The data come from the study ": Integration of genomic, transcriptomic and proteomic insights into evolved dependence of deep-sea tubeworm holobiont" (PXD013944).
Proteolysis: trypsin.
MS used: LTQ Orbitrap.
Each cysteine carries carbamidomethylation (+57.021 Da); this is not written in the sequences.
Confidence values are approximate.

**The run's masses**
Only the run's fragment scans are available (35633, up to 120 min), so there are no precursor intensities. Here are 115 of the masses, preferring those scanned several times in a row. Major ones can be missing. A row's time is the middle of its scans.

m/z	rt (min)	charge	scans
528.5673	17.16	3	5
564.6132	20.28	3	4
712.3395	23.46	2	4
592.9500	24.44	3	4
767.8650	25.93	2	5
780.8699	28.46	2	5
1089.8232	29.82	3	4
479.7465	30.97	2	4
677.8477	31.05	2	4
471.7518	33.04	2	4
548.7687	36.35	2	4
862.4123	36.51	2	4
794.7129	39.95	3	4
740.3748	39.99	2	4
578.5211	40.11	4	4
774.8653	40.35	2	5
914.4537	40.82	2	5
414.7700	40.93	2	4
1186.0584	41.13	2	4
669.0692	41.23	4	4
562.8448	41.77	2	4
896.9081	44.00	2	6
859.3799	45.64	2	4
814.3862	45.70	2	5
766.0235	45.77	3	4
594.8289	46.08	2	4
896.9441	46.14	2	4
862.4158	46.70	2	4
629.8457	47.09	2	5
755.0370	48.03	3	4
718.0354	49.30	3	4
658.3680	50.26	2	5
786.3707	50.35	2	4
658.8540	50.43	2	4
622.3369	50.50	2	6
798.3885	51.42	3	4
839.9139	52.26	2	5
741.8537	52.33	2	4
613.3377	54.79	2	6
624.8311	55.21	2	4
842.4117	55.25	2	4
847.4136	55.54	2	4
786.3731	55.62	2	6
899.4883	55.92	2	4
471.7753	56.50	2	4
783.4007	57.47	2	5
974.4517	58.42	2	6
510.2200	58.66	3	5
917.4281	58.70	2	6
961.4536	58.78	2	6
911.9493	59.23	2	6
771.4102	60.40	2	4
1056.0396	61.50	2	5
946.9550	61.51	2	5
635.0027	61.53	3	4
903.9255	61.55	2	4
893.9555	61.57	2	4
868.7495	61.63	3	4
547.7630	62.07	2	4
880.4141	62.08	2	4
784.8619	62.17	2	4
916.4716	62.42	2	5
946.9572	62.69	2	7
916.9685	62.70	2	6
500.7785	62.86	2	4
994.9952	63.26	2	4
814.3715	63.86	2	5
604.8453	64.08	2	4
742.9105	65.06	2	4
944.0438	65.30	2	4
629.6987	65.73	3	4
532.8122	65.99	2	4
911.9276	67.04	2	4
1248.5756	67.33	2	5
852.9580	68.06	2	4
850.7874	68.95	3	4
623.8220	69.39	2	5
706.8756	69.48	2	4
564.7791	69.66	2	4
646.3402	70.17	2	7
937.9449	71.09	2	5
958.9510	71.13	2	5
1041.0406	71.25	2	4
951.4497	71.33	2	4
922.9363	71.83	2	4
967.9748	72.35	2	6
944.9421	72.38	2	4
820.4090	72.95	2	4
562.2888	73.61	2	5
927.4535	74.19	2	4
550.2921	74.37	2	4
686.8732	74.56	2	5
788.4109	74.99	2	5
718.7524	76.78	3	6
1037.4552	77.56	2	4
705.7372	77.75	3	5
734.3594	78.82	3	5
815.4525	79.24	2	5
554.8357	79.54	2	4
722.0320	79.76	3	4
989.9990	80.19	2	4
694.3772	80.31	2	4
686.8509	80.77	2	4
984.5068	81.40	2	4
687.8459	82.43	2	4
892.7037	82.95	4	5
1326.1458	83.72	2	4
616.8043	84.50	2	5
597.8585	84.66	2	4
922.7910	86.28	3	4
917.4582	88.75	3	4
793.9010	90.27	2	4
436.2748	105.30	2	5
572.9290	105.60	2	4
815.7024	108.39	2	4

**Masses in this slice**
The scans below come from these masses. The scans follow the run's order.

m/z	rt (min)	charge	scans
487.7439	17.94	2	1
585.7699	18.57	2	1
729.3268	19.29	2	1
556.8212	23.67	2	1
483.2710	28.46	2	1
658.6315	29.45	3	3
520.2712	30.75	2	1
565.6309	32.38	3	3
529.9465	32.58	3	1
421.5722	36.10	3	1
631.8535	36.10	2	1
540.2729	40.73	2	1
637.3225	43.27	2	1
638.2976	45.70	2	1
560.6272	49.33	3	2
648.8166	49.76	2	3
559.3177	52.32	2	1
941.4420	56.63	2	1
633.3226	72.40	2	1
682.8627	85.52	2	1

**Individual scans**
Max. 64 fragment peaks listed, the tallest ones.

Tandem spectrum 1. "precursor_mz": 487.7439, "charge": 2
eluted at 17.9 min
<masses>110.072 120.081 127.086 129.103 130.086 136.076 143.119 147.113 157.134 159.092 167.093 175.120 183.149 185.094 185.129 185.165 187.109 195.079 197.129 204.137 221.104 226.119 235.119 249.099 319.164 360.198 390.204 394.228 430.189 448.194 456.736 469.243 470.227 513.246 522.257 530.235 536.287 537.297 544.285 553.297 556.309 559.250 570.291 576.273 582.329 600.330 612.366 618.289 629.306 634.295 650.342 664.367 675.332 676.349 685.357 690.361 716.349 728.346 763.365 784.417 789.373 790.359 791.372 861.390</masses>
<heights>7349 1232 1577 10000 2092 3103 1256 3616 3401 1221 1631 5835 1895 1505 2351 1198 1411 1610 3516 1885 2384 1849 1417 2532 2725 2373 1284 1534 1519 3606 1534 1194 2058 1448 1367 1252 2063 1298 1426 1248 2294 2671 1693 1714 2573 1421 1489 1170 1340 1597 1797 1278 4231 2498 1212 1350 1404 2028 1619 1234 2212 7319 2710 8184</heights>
Annotated peaks: 147.113 -> y1 +K, 319.164 -> y3 +GD, 675.332 -> y6 +VQE, 790.359 -> y7 +D, 861.390 -> y8 +A, 185.129 -> b2 +IA, 129.103 -> y1-H2O, 130.086 -> y1-NH3, 430.189 -> y4-H2O, 157.134 -> a2
First choice: IADVQEGDK 95%

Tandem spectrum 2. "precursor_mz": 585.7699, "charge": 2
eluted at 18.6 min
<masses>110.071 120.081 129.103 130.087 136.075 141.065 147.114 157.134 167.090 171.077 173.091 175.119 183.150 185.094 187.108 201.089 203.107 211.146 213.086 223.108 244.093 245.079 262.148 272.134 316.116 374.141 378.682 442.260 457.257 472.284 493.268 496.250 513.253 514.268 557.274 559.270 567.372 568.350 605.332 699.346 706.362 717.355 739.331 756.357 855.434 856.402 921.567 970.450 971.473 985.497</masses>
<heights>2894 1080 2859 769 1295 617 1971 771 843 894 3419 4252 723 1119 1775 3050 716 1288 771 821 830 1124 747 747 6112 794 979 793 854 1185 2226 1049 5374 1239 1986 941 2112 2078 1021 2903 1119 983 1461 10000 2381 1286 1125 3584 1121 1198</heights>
Annotated peaks: 175.119 -> y1 +R, 513.253 -> y4 +SHN, 756.357 -> y6 +GW, 378.682 -> y6(2+), 855.434 -> y7 +V, 970.450 -> y8 +D, 201.089 -> b2 +AE, 316.116 -> b3 +D, 272.134 -> y2-NH3, 739.331 -> y6-NH3, 173.091 -> a2, 245.079 -> int ED, 110.071 -> imm. H
First choice: AEDVGWSHNR 99%

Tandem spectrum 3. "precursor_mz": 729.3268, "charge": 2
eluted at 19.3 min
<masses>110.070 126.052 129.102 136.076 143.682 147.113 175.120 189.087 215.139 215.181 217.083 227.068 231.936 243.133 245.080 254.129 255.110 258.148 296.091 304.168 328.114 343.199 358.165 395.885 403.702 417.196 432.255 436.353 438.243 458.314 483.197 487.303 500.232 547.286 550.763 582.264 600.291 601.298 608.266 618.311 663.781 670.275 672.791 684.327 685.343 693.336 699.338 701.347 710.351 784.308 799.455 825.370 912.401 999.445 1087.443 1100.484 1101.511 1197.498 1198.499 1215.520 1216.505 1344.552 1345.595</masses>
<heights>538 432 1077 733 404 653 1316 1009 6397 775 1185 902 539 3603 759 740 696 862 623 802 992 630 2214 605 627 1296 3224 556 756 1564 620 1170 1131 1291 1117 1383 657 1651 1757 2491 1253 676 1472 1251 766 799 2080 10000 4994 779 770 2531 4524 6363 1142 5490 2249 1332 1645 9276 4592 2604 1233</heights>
Annotated peaks: 147.113 -> y1 +K, 432.255 -> y3 +RE, 547.286 -> y4 +D, 710.351 -> y5 +Y, 825.370 -> y6 +D, 912.401 -> y7 +S, 999.445 -> y8 +S, 500.232 -> y8(2+), 1100.484 -> y9 +T, 1215.520 -> y10 +D, 608.266 -> y10(2+), 1344.552 -> y11 +E, 672.791 -> y11(2+), 243.133 -> b2 +IE, 358.165 -> b3 +D, 129.102 -> y1-H2O, 258.148 -> y2-H2O, 1197.498 -> y10-H2O, 1198.499 -> y10-NH3, 663.781 -> y11-H2O(2+), 215.139 -> a2, 189.087 -> int TS, 217.083 -> int DT, 227.068 -> int ED-H2O, 245.080 -> int ED, 136.076 -> imm. Y
First choice: IEDTSSDYDREK 99%

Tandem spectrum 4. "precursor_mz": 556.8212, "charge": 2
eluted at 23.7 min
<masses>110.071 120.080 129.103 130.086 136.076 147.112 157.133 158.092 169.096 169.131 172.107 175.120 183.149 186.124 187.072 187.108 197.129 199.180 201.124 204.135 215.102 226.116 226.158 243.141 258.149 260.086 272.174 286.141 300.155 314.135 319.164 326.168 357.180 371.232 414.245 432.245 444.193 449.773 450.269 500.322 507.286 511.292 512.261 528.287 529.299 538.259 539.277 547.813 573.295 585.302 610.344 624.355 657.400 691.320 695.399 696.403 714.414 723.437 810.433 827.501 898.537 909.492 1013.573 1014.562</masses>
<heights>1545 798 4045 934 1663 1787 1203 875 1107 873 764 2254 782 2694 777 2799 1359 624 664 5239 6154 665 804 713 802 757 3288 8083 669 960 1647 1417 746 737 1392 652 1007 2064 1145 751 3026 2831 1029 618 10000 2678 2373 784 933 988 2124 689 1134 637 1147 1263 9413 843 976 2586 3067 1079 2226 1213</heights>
Annotated peaks: 147.112 -> y1 +K, 204.135 -> y2 +G, 319.164 -> y3 +D, 432.245 -> y4 +I, 529.299 -> y5 +P, 657.400 -> y6 +K, 714.414 -> y7 +G, 827.501 -> y8 +L, 898.537 -> y9 +A, 449.773 -> y9(2+), 1013.573 -> y10 +D, 507.286 -> y10(2+), 215.102 -> b2 +VD, 286.141 -> b3 +A, 129.103 -> y1-H2O, 130.086 -> y1-NH3, 186.124 -> y2-H2O, 511.292 -> y5-H2O, 696.403 -> y7-H2O, 187.108 -> a2, 258.149 -> a3, 547.813 -> precursor-H2O(2+), 187.072 -> int DA, 300.155 -> int DAL, 357.180 -> int DALG
First choice: VDALGKPIDGK 99%

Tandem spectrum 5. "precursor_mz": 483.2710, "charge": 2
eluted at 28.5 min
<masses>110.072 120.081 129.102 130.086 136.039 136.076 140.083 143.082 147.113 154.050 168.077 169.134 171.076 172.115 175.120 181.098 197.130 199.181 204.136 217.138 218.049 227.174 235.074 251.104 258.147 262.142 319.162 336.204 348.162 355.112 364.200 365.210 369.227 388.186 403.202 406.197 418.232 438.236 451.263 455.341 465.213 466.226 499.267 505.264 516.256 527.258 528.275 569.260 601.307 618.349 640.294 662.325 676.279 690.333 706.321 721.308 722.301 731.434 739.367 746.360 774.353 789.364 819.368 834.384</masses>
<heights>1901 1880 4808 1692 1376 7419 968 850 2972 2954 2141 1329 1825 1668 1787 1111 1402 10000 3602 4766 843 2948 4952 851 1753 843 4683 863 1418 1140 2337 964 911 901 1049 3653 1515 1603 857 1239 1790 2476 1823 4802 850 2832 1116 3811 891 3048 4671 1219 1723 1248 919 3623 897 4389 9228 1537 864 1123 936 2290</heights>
Annotated peaks: 147.113 -> y1 +K, 262.142 -> y2 +D, 319.162 -> y3 +G, 406.197 -> y4 +S, 569.260 -> y5 +Y, 640.294 -> y6 +A, 739.367 -> y7 +V, 227.174 -> b2 +LI, 129.102 -> y1-H2O, 130.086 -> y1-NH3, 388.186 -> y4-H2O, 199.181 -> a2, 136.076 -> imm. Y
First choice: LIVAYSGDK 99%
Probably co-isolated: SM(ox)LISVDGK [z=2] - 204.136 -> y2, 235.074 -> b2, 348.162 -> b3, 418.232 -> y4, 505.264 -> y5, 618.349 -> y6, 731.434 -> y7

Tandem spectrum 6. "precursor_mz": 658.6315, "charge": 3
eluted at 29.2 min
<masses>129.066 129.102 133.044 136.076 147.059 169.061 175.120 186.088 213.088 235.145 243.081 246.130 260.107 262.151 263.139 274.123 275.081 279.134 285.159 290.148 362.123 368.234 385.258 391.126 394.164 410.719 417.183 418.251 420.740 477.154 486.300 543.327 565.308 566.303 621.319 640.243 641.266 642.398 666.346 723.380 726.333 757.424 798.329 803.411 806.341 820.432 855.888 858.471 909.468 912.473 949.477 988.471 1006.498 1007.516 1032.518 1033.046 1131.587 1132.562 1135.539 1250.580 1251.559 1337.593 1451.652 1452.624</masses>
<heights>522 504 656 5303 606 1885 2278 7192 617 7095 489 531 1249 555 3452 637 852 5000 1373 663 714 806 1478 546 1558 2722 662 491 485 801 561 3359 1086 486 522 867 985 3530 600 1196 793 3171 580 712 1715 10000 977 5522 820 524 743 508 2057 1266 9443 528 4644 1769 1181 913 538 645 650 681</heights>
Annotated peaks: 175.120 -> y1 +R, 290.148 -> y2 +D, 565.308 -> y4 +FK, 723.380 -> y6 +GT, 820.432 -> y7 +P, 410.719 -> y7(2+), 949.477 -> y8 +E, 1006.498 -> y9 +G, 1135.539 -> y10 +E, 1250.580 -> y11 +D, 1337.593 -> y12 +S, 1451.652 -> y13 +N, 726.333 -> y13(2+), 806.341 -> y14(2+) +C, 855.888 -> y15(2+) +V, 263.139 -> b2 +YV, 803.411 -> y7-NH3, 235.145 -> a2, 133.044 -> imm. C(cam), 136.076 -> imm. Y
First choice: YVVCNSDEGEPGTFKDR selected as M+1 99%

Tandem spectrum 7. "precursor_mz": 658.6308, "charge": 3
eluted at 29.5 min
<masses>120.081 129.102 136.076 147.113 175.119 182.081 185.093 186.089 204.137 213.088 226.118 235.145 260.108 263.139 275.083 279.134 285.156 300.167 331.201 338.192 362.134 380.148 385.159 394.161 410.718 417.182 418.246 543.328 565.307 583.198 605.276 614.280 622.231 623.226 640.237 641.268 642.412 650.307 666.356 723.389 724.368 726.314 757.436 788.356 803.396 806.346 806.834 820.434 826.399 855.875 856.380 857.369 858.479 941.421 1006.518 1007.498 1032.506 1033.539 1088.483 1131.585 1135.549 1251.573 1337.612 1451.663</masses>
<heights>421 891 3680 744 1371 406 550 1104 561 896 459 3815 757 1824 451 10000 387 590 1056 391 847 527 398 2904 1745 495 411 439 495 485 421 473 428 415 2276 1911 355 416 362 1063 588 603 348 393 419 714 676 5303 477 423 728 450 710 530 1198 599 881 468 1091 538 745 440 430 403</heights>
Annotated peaks: 175.119 -> y1 +R, 418.246 -> y3 +KD, 565.307 -> y4 +F, 666.356 -> y5 +T, 723.389 -> y6 +G, 820.434 -> y7 +P, 410.718 -> y7(2+), 1135.549 -> y10 +EGE, 1337.612 -> y12 +SD, 1451.663 -> y13 +N, 726.314 -> y13(2+), 806.346 -> y14(2+) +C, 855.875 -> y15(2+) +V, 263.139 -> b2 +YV, 803.396 -> y7-NH3, 235.145 -> a2, 120.081 -> imm. F, 136.076 -> imm. Y, 856.380 -> y15(2+) iso1
First choice: YVVCNSDEGEPGTFKDR selected as M+1 99%

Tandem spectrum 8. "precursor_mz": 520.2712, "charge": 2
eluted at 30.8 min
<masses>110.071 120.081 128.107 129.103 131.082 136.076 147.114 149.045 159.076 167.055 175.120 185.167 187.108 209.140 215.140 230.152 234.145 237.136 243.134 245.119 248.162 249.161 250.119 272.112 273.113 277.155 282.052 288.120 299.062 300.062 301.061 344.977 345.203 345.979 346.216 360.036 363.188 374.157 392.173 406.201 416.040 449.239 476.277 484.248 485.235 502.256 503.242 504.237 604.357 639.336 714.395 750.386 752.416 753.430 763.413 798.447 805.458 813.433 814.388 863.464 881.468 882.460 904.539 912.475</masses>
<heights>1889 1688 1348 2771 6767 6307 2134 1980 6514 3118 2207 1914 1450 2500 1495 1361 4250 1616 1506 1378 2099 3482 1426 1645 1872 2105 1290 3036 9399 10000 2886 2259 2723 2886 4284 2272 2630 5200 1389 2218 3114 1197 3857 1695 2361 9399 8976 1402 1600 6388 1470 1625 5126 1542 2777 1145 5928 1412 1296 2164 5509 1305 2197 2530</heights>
Annotated peaks: 147.114 -> y1 +K, 234.145 -> y2 +S, 363.188 -> y3 +E, 476.277 -> y4 +L, 639.336 -> y5 +Y, 752.416 -> y6 +L, 881.468 -> y7 +E, 159.076 -> b2 +SA, 288.120 -> b3 +E, 129.103 -> y1-H2O, 863.464 -> y7-H2O, 131.082 -> a2, 406.201 -> int ELY, 136.076 -> imm. Y
First choice: SAELYLESK 99%

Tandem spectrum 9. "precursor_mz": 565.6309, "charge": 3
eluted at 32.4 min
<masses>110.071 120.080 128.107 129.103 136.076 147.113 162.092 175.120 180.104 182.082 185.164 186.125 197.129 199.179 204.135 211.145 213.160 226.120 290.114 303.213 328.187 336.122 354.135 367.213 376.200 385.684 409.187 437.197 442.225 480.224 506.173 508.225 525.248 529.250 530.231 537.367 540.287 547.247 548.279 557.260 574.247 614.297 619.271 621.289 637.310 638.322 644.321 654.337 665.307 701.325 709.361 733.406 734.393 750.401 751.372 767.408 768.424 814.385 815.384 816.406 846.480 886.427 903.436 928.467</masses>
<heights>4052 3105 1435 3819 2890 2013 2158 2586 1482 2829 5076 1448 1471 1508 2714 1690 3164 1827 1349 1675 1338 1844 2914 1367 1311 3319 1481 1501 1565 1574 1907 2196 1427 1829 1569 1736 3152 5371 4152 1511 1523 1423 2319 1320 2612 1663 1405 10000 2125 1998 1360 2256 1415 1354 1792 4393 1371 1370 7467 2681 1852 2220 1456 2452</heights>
Annotated peaks: 147.113 -> y1 +K, 540.287 -> y6, 654.337 -> y7 +N, 767.408 -> y8 +I, 211.145 -> b2 +LP, 701.325 -> b6, 815.384 -> b7 +N, 928.467 -> b8 +I, 129.103 -> y1-H2O, 637.310 -> y7-NH3, 750.401 -> y8-NH3, 506.173 -> int PM(ox)M(ox)N, 110.071 -> imm. H
First choice: LPVPM(ox)M(ox)NIINGGAHAK 90%

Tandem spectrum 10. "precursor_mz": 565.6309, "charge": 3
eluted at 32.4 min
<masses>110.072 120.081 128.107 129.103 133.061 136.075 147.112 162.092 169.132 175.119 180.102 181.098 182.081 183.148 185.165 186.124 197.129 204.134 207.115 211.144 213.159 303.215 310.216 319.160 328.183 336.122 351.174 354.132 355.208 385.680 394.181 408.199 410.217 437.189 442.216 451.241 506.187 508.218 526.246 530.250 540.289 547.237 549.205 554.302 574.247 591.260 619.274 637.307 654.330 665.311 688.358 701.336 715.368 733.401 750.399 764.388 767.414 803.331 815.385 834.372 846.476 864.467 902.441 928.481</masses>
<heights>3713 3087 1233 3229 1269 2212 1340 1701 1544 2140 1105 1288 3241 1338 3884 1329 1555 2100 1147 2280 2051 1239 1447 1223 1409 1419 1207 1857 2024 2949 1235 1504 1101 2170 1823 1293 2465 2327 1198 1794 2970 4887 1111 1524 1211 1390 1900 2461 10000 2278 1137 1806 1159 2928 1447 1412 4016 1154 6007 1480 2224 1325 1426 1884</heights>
The same precursor as scan 9 and at about the same time. Recurring here: scan 9's b2, b6, b7, y1, y6, y7 and y8.
Annotated peaks: 147.112 -> y1 +K, 355.208 -> y3 +HA, 540.289 -> y6 +GGA, 654.330 -> y7 +N, 767.414 -> y8 +I, 211.144 -> b2 +LP, 310.216 -> b3 +V, 554.302 -> b5 +PM(ox), 701.336 -> b6 +M(ox), 815.385 -> b7 +N, 129.103 -> y1-H2O, 637.307 -> y7-NH3, 319.160 -> y7-NH3(2+), 750.399 -> y8-NH3, 864.467 -> b8-CH4SO, 183.148 -> a2, 110.072 -> imm. H
First choice: LPVPM(ox)M(ox)NIINGGAHAK 98%

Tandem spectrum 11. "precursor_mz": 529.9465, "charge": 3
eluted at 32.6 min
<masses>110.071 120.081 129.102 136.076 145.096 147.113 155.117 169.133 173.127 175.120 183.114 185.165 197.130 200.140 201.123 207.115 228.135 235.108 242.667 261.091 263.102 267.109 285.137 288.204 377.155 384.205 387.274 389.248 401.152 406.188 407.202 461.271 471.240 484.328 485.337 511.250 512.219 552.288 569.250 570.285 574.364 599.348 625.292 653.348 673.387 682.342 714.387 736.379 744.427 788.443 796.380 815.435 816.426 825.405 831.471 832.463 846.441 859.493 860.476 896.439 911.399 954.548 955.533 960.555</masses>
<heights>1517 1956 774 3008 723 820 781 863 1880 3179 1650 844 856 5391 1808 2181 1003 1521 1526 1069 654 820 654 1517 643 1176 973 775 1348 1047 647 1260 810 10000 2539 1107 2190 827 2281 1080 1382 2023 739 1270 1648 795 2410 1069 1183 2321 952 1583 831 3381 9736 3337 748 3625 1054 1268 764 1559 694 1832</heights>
Annotated peaks: 175.120 -> y1 +R, 288.204 -> y2 +I, 387.274 -> y3 +V, 484.328 -> y4 +P, 242.667 -> y4(2+), 599.348 -> y5 +D, 714.387 -> y6 +D, 815.435 -> y7 +T, 384.205 -> b3 +VFH, 471.240 -> b4 +S, 552.288 -> b5-H2O, 653.348 -> b6-H2O, 110.071 -> imm. H, 120.081 -> imm. F
First choice: VFHSVTTTDDPVIR selected as M+1 99%

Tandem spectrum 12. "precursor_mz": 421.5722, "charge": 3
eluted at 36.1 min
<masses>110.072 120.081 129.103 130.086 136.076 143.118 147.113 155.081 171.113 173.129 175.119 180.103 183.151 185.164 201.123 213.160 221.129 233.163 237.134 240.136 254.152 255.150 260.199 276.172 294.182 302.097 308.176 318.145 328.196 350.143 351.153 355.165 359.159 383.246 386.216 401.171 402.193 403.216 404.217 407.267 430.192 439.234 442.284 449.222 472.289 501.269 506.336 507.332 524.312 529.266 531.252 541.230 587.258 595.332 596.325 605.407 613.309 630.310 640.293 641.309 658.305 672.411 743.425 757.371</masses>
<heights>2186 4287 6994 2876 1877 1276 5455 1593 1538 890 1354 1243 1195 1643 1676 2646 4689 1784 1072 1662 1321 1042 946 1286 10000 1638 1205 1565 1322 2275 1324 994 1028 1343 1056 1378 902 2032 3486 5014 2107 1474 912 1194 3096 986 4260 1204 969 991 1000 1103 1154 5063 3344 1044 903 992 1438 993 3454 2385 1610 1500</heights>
Annotated peaks: 147.113 -> y1 +K, 294.182 -> y2 +F, 407.267 -> y3 +L, 506.336 -> y4 +V, 605.407 -> y5 +V, 658.305 -> b6, 757.371 -> b7 +V, 129.103 -> y1-H2O, 130.086 -> y1-NH3, 276.172 -> y2-H2O, 640.293 -> b6-H2O, 201.123 -> a2, 630.310 -> a6, 302.097 -> int DDA, 359.159 -> int KDD, 401.171 -> int DDAV, 430.192 -> int KDDA, 120.081 -> imm. F
First choice: VEKDDAVVLFK 99%

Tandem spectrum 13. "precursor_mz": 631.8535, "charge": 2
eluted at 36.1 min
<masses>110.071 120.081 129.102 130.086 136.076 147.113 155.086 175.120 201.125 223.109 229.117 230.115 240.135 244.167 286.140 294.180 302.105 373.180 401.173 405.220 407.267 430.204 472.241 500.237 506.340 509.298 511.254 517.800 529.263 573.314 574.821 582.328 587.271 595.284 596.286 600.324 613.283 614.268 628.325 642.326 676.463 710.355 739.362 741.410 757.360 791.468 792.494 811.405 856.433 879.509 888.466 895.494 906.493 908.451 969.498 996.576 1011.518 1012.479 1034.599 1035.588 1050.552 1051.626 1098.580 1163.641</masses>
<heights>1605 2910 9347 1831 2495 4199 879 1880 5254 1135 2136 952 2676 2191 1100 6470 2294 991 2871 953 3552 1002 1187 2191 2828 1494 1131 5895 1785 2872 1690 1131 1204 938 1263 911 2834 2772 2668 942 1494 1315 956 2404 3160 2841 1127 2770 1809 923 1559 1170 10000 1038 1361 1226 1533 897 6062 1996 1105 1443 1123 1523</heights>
Same neutral mass as scan 12, in a different charge state and at about the same time. Recurring here: that scan's b7, y1, y2, y3 and y4.
Annotated peaks: 147.113 -> y1 +K, 294.180 -> y2 +F, 407.267 -> y3 +L, 506.340 -> y4 +V, 791.468 -> y7 +DAV, 906.493 -> y8 +D, 1034.599 -> y9 +K, 517.800 -> y9(2+), 1163.641 -> y10 +E, 582.328 -> y10(2+), 229.117 -> b2 +VE, 472.241 -> b4 +KD, 587.271 -> b5 +D, 757.360 -> b7 +AV, 856.433 -> b8 +V, 129.102 -> y1-H2O, 130.086 -> y1-NH3, 888.466 -> y8-H2O, 573.314 -> y10-H2O(2+), 739.362 -> b7-H2O, 1098.580 -> b10-H2O, 201.125 -> a2, 286.140 -> int DAV, 120.081 -> imm. F
First choice: VEKDDAVVLFK 99%

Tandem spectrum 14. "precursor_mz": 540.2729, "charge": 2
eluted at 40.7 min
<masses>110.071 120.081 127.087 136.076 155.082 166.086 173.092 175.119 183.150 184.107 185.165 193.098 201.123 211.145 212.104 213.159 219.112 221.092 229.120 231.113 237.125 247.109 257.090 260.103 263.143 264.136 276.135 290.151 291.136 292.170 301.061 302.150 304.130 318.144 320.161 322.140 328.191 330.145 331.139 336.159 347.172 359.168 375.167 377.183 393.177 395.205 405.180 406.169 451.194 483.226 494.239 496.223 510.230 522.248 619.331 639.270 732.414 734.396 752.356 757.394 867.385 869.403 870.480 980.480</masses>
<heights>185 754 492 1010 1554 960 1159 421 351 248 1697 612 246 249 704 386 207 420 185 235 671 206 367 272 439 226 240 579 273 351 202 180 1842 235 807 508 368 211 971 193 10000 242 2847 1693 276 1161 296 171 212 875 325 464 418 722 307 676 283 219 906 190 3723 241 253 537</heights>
Annotated peaks: 175.119 -> y1 +R, 395.205 -> y3 +GY, 510.230 -> y4 +D, 639.270 -> y5 +E, 752.356 -> y6 +I, 867.385 -> y7 +D, 980.480 -> y8 +I, 213.159 -> b2 +VI, 328.191 -> b3 +D, 247.109 -> y4-NH3(2+), 185.165 -> a2, 136.076 -> imm. Y
First choice: VIDIEDGYR 98%

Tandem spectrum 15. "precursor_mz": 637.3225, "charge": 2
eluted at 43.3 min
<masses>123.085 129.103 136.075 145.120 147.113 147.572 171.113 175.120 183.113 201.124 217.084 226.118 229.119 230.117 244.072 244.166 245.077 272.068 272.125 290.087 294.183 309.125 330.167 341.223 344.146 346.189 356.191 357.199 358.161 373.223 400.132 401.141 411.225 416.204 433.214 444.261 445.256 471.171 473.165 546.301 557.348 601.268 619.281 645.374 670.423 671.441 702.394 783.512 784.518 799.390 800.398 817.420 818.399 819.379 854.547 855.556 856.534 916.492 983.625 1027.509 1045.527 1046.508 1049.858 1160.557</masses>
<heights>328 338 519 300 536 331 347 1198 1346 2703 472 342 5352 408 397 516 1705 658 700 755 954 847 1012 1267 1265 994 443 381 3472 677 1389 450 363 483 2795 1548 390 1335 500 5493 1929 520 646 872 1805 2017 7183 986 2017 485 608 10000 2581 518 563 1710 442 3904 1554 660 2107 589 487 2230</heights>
Annotated peaks: 175.120 -> y1 +R, 346.189 -> y3 +GN, 433.214 -> y4 +S, 546.301 -> y5 +L, 645.374 -> y6 +V, 702.394 -> y7 +G, 817.420 -> y8 +D, 916.492 -> y9 +V, 1045.527 -> y10 +E, 1160.557 -> y11 +D, 229.119 -> b2 +LD, 358.161 -> b3 +E, 800.398 -> y8-NH3, 1027.509 -> y10-H2O, 201.124 -> a2, 330.167 -> a3, 217.084 -> int DE-CO, 245.077 -> int DE, 272.125 -> int VDG, 344.146 -> int DEV
First choice: LDEVDGVLSGNR 99%
Probably co-isolated: ECQALILAPTR [z=2] - 373.223 -> y3, 444.261 -> y4, 670.423 -> y6, 783.512 -> y7, 854.547 -> y8

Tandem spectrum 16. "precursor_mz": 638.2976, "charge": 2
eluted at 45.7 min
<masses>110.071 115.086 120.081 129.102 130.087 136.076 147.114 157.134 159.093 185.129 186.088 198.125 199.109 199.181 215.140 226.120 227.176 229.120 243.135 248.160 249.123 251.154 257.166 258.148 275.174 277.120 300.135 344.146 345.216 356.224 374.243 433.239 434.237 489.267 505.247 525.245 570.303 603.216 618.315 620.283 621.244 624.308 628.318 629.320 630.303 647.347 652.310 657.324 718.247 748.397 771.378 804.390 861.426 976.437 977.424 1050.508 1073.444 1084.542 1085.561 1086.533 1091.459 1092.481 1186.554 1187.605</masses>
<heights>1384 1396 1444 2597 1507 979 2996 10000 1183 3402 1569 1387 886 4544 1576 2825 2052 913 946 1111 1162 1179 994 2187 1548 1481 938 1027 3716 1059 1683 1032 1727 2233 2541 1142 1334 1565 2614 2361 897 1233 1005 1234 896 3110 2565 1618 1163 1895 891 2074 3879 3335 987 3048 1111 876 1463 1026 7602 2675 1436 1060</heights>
Annotated peaks: 147.114 -> y1 +K, 275.174 -> y2 +Q, 374.243 -> y3 +V, 489.267 -> y4 +D, 618.315 -> y5 +E, 804.390 -> y6 +W, 861.426 -> y7 +G, 976.437 -> y8 +D, 1091.459 -> y9 +D, 185.129 -> b2 +AL, 129.102 -> y1-H2O, 130.087 -> y1-NH3, 258.148 -> y2-NH3, 1073.444 -> y9-H2O, 1186.554 -> y10-H2O, 157.134 -> a2, 344.146 -> int LDD, 159.093 -> imm. W
First choice: ALDDGWEDVQK 99%

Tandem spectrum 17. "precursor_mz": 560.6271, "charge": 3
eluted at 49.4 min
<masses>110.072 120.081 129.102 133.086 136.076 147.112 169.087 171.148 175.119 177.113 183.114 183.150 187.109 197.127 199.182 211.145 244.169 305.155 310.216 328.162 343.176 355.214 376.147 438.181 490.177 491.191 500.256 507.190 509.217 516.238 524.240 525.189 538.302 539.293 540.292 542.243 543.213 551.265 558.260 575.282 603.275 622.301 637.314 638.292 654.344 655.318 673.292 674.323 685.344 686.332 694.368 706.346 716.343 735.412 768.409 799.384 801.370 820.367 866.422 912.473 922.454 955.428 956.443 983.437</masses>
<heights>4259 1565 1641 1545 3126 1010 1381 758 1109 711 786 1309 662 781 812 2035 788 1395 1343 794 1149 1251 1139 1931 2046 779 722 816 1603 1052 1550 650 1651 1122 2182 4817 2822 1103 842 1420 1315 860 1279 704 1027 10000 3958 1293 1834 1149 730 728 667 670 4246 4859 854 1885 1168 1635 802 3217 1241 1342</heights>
Relative to scan 9, this peptide measures about 15.01 Da lighter. The peaks in common include scan 9's b2, y1 and y6.
Annotated peaks: 147.112 -> y1 +K, 355.214 -> y3 +HA, 540.292 -> y6 +GGA, 655.318 -> y7 +N(deam), 328.162 -> y7(2+), 768.409 -> y8 +I, 637.314 -> y12(2+), 211.145 -> b2 +LP, 310.216 -> b3 +V, 538.302 -> b5 +PM, 685.344 -> b6 +M(ox), 799.384 -> b7 +N, 912.473 -> b8 +I, 129.102 -> y1-H2O, 638.292 -> y7-NH3, 183.150 -> a2, 539.293 -> precursor-CH4SO(3+), 110.072 -> imm. H
First choice: LPVPMM(ox)NIIN(deam)GGAHAK 65%; alternatively LPVPM(ox)MNIIN(deam)GGAHAK 35%

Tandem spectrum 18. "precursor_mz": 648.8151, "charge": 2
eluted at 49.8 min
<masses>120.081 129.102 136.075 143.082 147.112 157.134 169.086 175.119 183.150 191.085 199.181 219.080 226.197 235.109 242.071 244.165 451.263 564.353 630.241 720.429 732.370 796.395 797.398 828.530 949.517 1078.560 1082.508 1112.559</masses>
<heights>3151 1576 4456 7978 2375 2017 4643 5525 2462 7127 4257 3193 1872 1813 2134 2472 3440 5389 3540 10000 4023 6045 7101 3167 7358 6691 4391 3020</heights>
Annotated peaks: 175.119 -> y1 +R, 451.263 -> y3 +YL, 564.353 -> y4 +I, 720.429 -> y6 +GV, 949.517 -> y8 +ND, 1078.560 -> y9 +E, 219.080 -> b2 +SM, 191.085 -> a2, 136.075 -> imm. Y
First choice: SMENDGVIYLR 99%

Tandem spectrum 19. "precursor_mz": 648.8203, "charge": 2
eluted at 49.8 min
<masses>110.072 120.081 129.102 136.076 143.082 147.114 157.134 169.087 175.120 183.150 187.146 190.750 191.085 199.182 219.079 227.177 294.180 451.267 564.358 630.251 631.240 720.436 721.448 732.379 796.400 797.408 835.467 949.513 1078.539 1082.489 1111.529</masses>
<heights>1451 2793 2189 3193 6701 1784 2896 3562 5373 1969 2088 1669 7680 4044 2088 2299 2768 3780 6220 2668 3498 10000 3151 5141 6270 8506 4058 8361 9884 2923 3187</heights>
The same precursor as scan 18 and at about the same time. Shared peaks include that scan's b2, y1, y3, y4, y6, y8 and y9.
Annotated peaks: 175.120 -> y1 +R, 451.267 -> y3 +YL, 564.358 -> y4 +I, 720.436 -> y6 +GV, 835.467 -> y7 +D, 949.513 -> y8 +N, 1078.539 -> y9 +E, 219.079 -> b2 +SM, 191.085 -> a2, 136.076 -> imm. Y
First choice: SMENDGVIYLR 99%

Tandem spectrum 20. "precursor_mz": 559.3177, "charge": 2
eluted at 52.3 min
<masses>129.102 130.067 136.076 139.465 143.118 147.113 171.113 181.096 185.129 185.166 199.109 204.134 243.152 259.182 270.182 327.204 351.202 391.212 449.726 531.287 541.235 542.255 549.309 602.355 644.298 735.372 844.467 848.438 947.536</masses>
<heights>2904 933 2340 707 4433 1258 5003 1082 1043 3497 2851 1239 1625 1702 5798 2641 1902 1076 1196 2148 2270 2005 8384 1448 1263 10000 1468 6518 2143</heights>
Annotated peaks: 147.113 -> y1 +K, 204.134 -> y2 +G, 351.202 -> y3 +F, 549.309 -> y5 +PT, 735.372 -> y7 +GE, 848.438 -> y8 +I, 947.536 -> y9 +V, 171.113 -> b2 +GI, 270.182 -> b3 +V, 129.102 -> y1-H2O, 531.287 -> y5-H2O, 143.118 -> a2, 181.096 -> int PT-H2O, 199.109 -> int PT
First choice: GIVIGEPTFGK 99%

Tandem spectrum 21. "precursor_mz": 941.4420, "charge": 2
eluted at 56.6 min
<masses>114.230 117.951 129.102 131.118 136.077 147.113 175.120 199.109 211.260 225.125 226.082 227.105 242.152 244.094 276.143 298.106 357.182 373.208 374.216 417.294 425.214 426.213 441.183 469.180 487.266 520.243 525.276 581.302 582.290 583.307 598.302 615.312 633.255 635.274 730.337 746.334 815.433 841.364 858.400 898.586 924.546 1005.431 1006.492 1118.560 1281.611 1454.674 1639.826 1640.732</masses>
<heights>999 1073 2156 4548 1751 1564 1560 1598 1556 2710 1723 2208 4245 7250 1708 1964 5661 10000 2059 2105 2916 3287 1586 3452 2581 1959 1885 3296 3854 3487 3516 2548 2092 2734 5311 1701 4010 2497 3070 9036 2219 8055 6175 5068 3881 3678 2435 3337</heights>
Annotated peaks: 147.113 -> y1 +K, 373.208 -> y3 +PE, 615.312 -> y5 +QN, 730.337 -> y6 +D, 858.400 -> y7 +Q, 1118.560 -> y9 +LF, 1281.611 -> y10 +Y, 242.152 -> b2 +IQ, 357.182 -> b3 +D, 129.102 -> y1-H2O, 841.364 -> y7-NH3, 225.125 -> b2-NH3, 244.094 -> int DAG, 136.077 -> imm. Y
First choice: IQDAGDYLFQDQNPEK selected as M+1 99%

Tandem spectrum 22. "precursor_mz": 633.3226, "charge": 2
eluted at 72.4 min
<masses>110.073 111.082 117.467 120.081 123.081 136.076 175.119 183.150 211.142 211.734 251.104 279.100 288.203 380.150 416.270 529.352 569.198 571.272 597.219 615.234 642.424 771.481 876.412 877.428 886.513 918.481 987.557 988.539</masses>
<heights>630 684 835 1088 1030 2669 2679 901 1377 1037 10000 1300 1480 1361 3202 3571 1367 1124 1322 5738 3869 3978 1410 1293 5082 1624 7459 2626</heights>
Annotated peaks: 175.119 -> y1 +R, 288.203 -> y2 +L, 416.270 -> y3 +Q, 529.352 -> y4 +I, 642.424 -> y5 +L, 771.481 -> y6 +E, 886.513 -> y7 +D, 987.557 -> y8 +T, 279.100 -> b2 +DY, 380.150 -> b3 +T, 251.104 -> a2, 136.076 -> imm. Y
First choice: DYTDELIQLR 99%

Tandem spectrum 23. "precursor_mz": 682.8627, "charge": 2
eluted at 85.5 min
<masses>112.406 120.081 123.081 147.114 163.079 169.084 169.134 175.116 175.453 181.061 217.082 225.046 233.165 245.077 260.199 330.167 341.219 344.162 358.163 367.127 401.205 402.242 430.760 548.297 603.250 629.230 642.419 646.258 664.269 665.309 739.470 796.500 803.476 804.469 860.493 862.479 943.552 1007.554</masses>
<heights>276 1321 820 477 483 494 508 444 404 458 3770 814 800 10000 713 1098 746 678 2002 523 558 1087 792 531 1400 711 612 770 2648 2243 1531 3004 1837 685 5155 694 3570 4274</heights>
Annotated peaks: 147.114 -> y1 +K, 260.199 -> y2 +L, 803.476 -> y7, 402.242 -> y7(2+), 860.493 -> y8 +G, 430.760 -> y8(2+), 1007.554 -> y9 +F, 245.077 -> b2 +DE, 358.163 -> b3 +I, 642.419 -> y6-CH4SO, 796.500 -> y8-CH4SO, 217.082 -> a2, 330.167 -> a3, 120.081 -> imm. F
First choice: DEIFGPVM(ox)SILK 99%

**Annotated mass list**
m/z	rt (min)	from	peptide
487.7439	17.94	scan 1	IADVQEGDK
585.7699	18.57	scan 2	AEDVGWSHNR
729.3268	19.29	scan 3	IEDTSSDYDREK
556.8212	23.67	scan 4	VDALGKPIDGK
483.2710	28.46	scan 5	LIVAYSGDK
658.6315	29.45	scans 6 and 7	YVVCNSDEGEPGTFKDR selected as M+1
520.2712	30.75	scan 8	SAELYLESK
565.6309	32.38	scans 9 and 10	LPVPM(ox)M(ox)NIINGGAHAK
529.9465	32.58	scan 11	VFHSVTTTDDPVIR selected as M+1
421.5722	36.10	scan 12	VEKDDAVVLFK
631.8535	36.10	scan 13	VEKDDAVVLFK
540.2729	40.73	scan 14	VIDIEDGYR
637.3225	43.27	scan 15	LDEVDGVLSGNR
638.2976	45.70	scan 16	ALDDGWEDVQK
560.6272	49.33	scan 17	LPVPMM(ox)NIIN(deam)GGAHAK (site uncertain)
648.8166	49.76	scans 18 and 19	SMENDGVIYLR
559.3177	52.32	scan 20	GIVIGEPTFGK
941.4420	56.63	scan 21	IQDAGDYLFQDQNPEK selected as M+1
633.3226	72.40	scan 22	DYTDELIQLR
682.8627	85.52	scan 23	DEIFGPVM(ox)SILK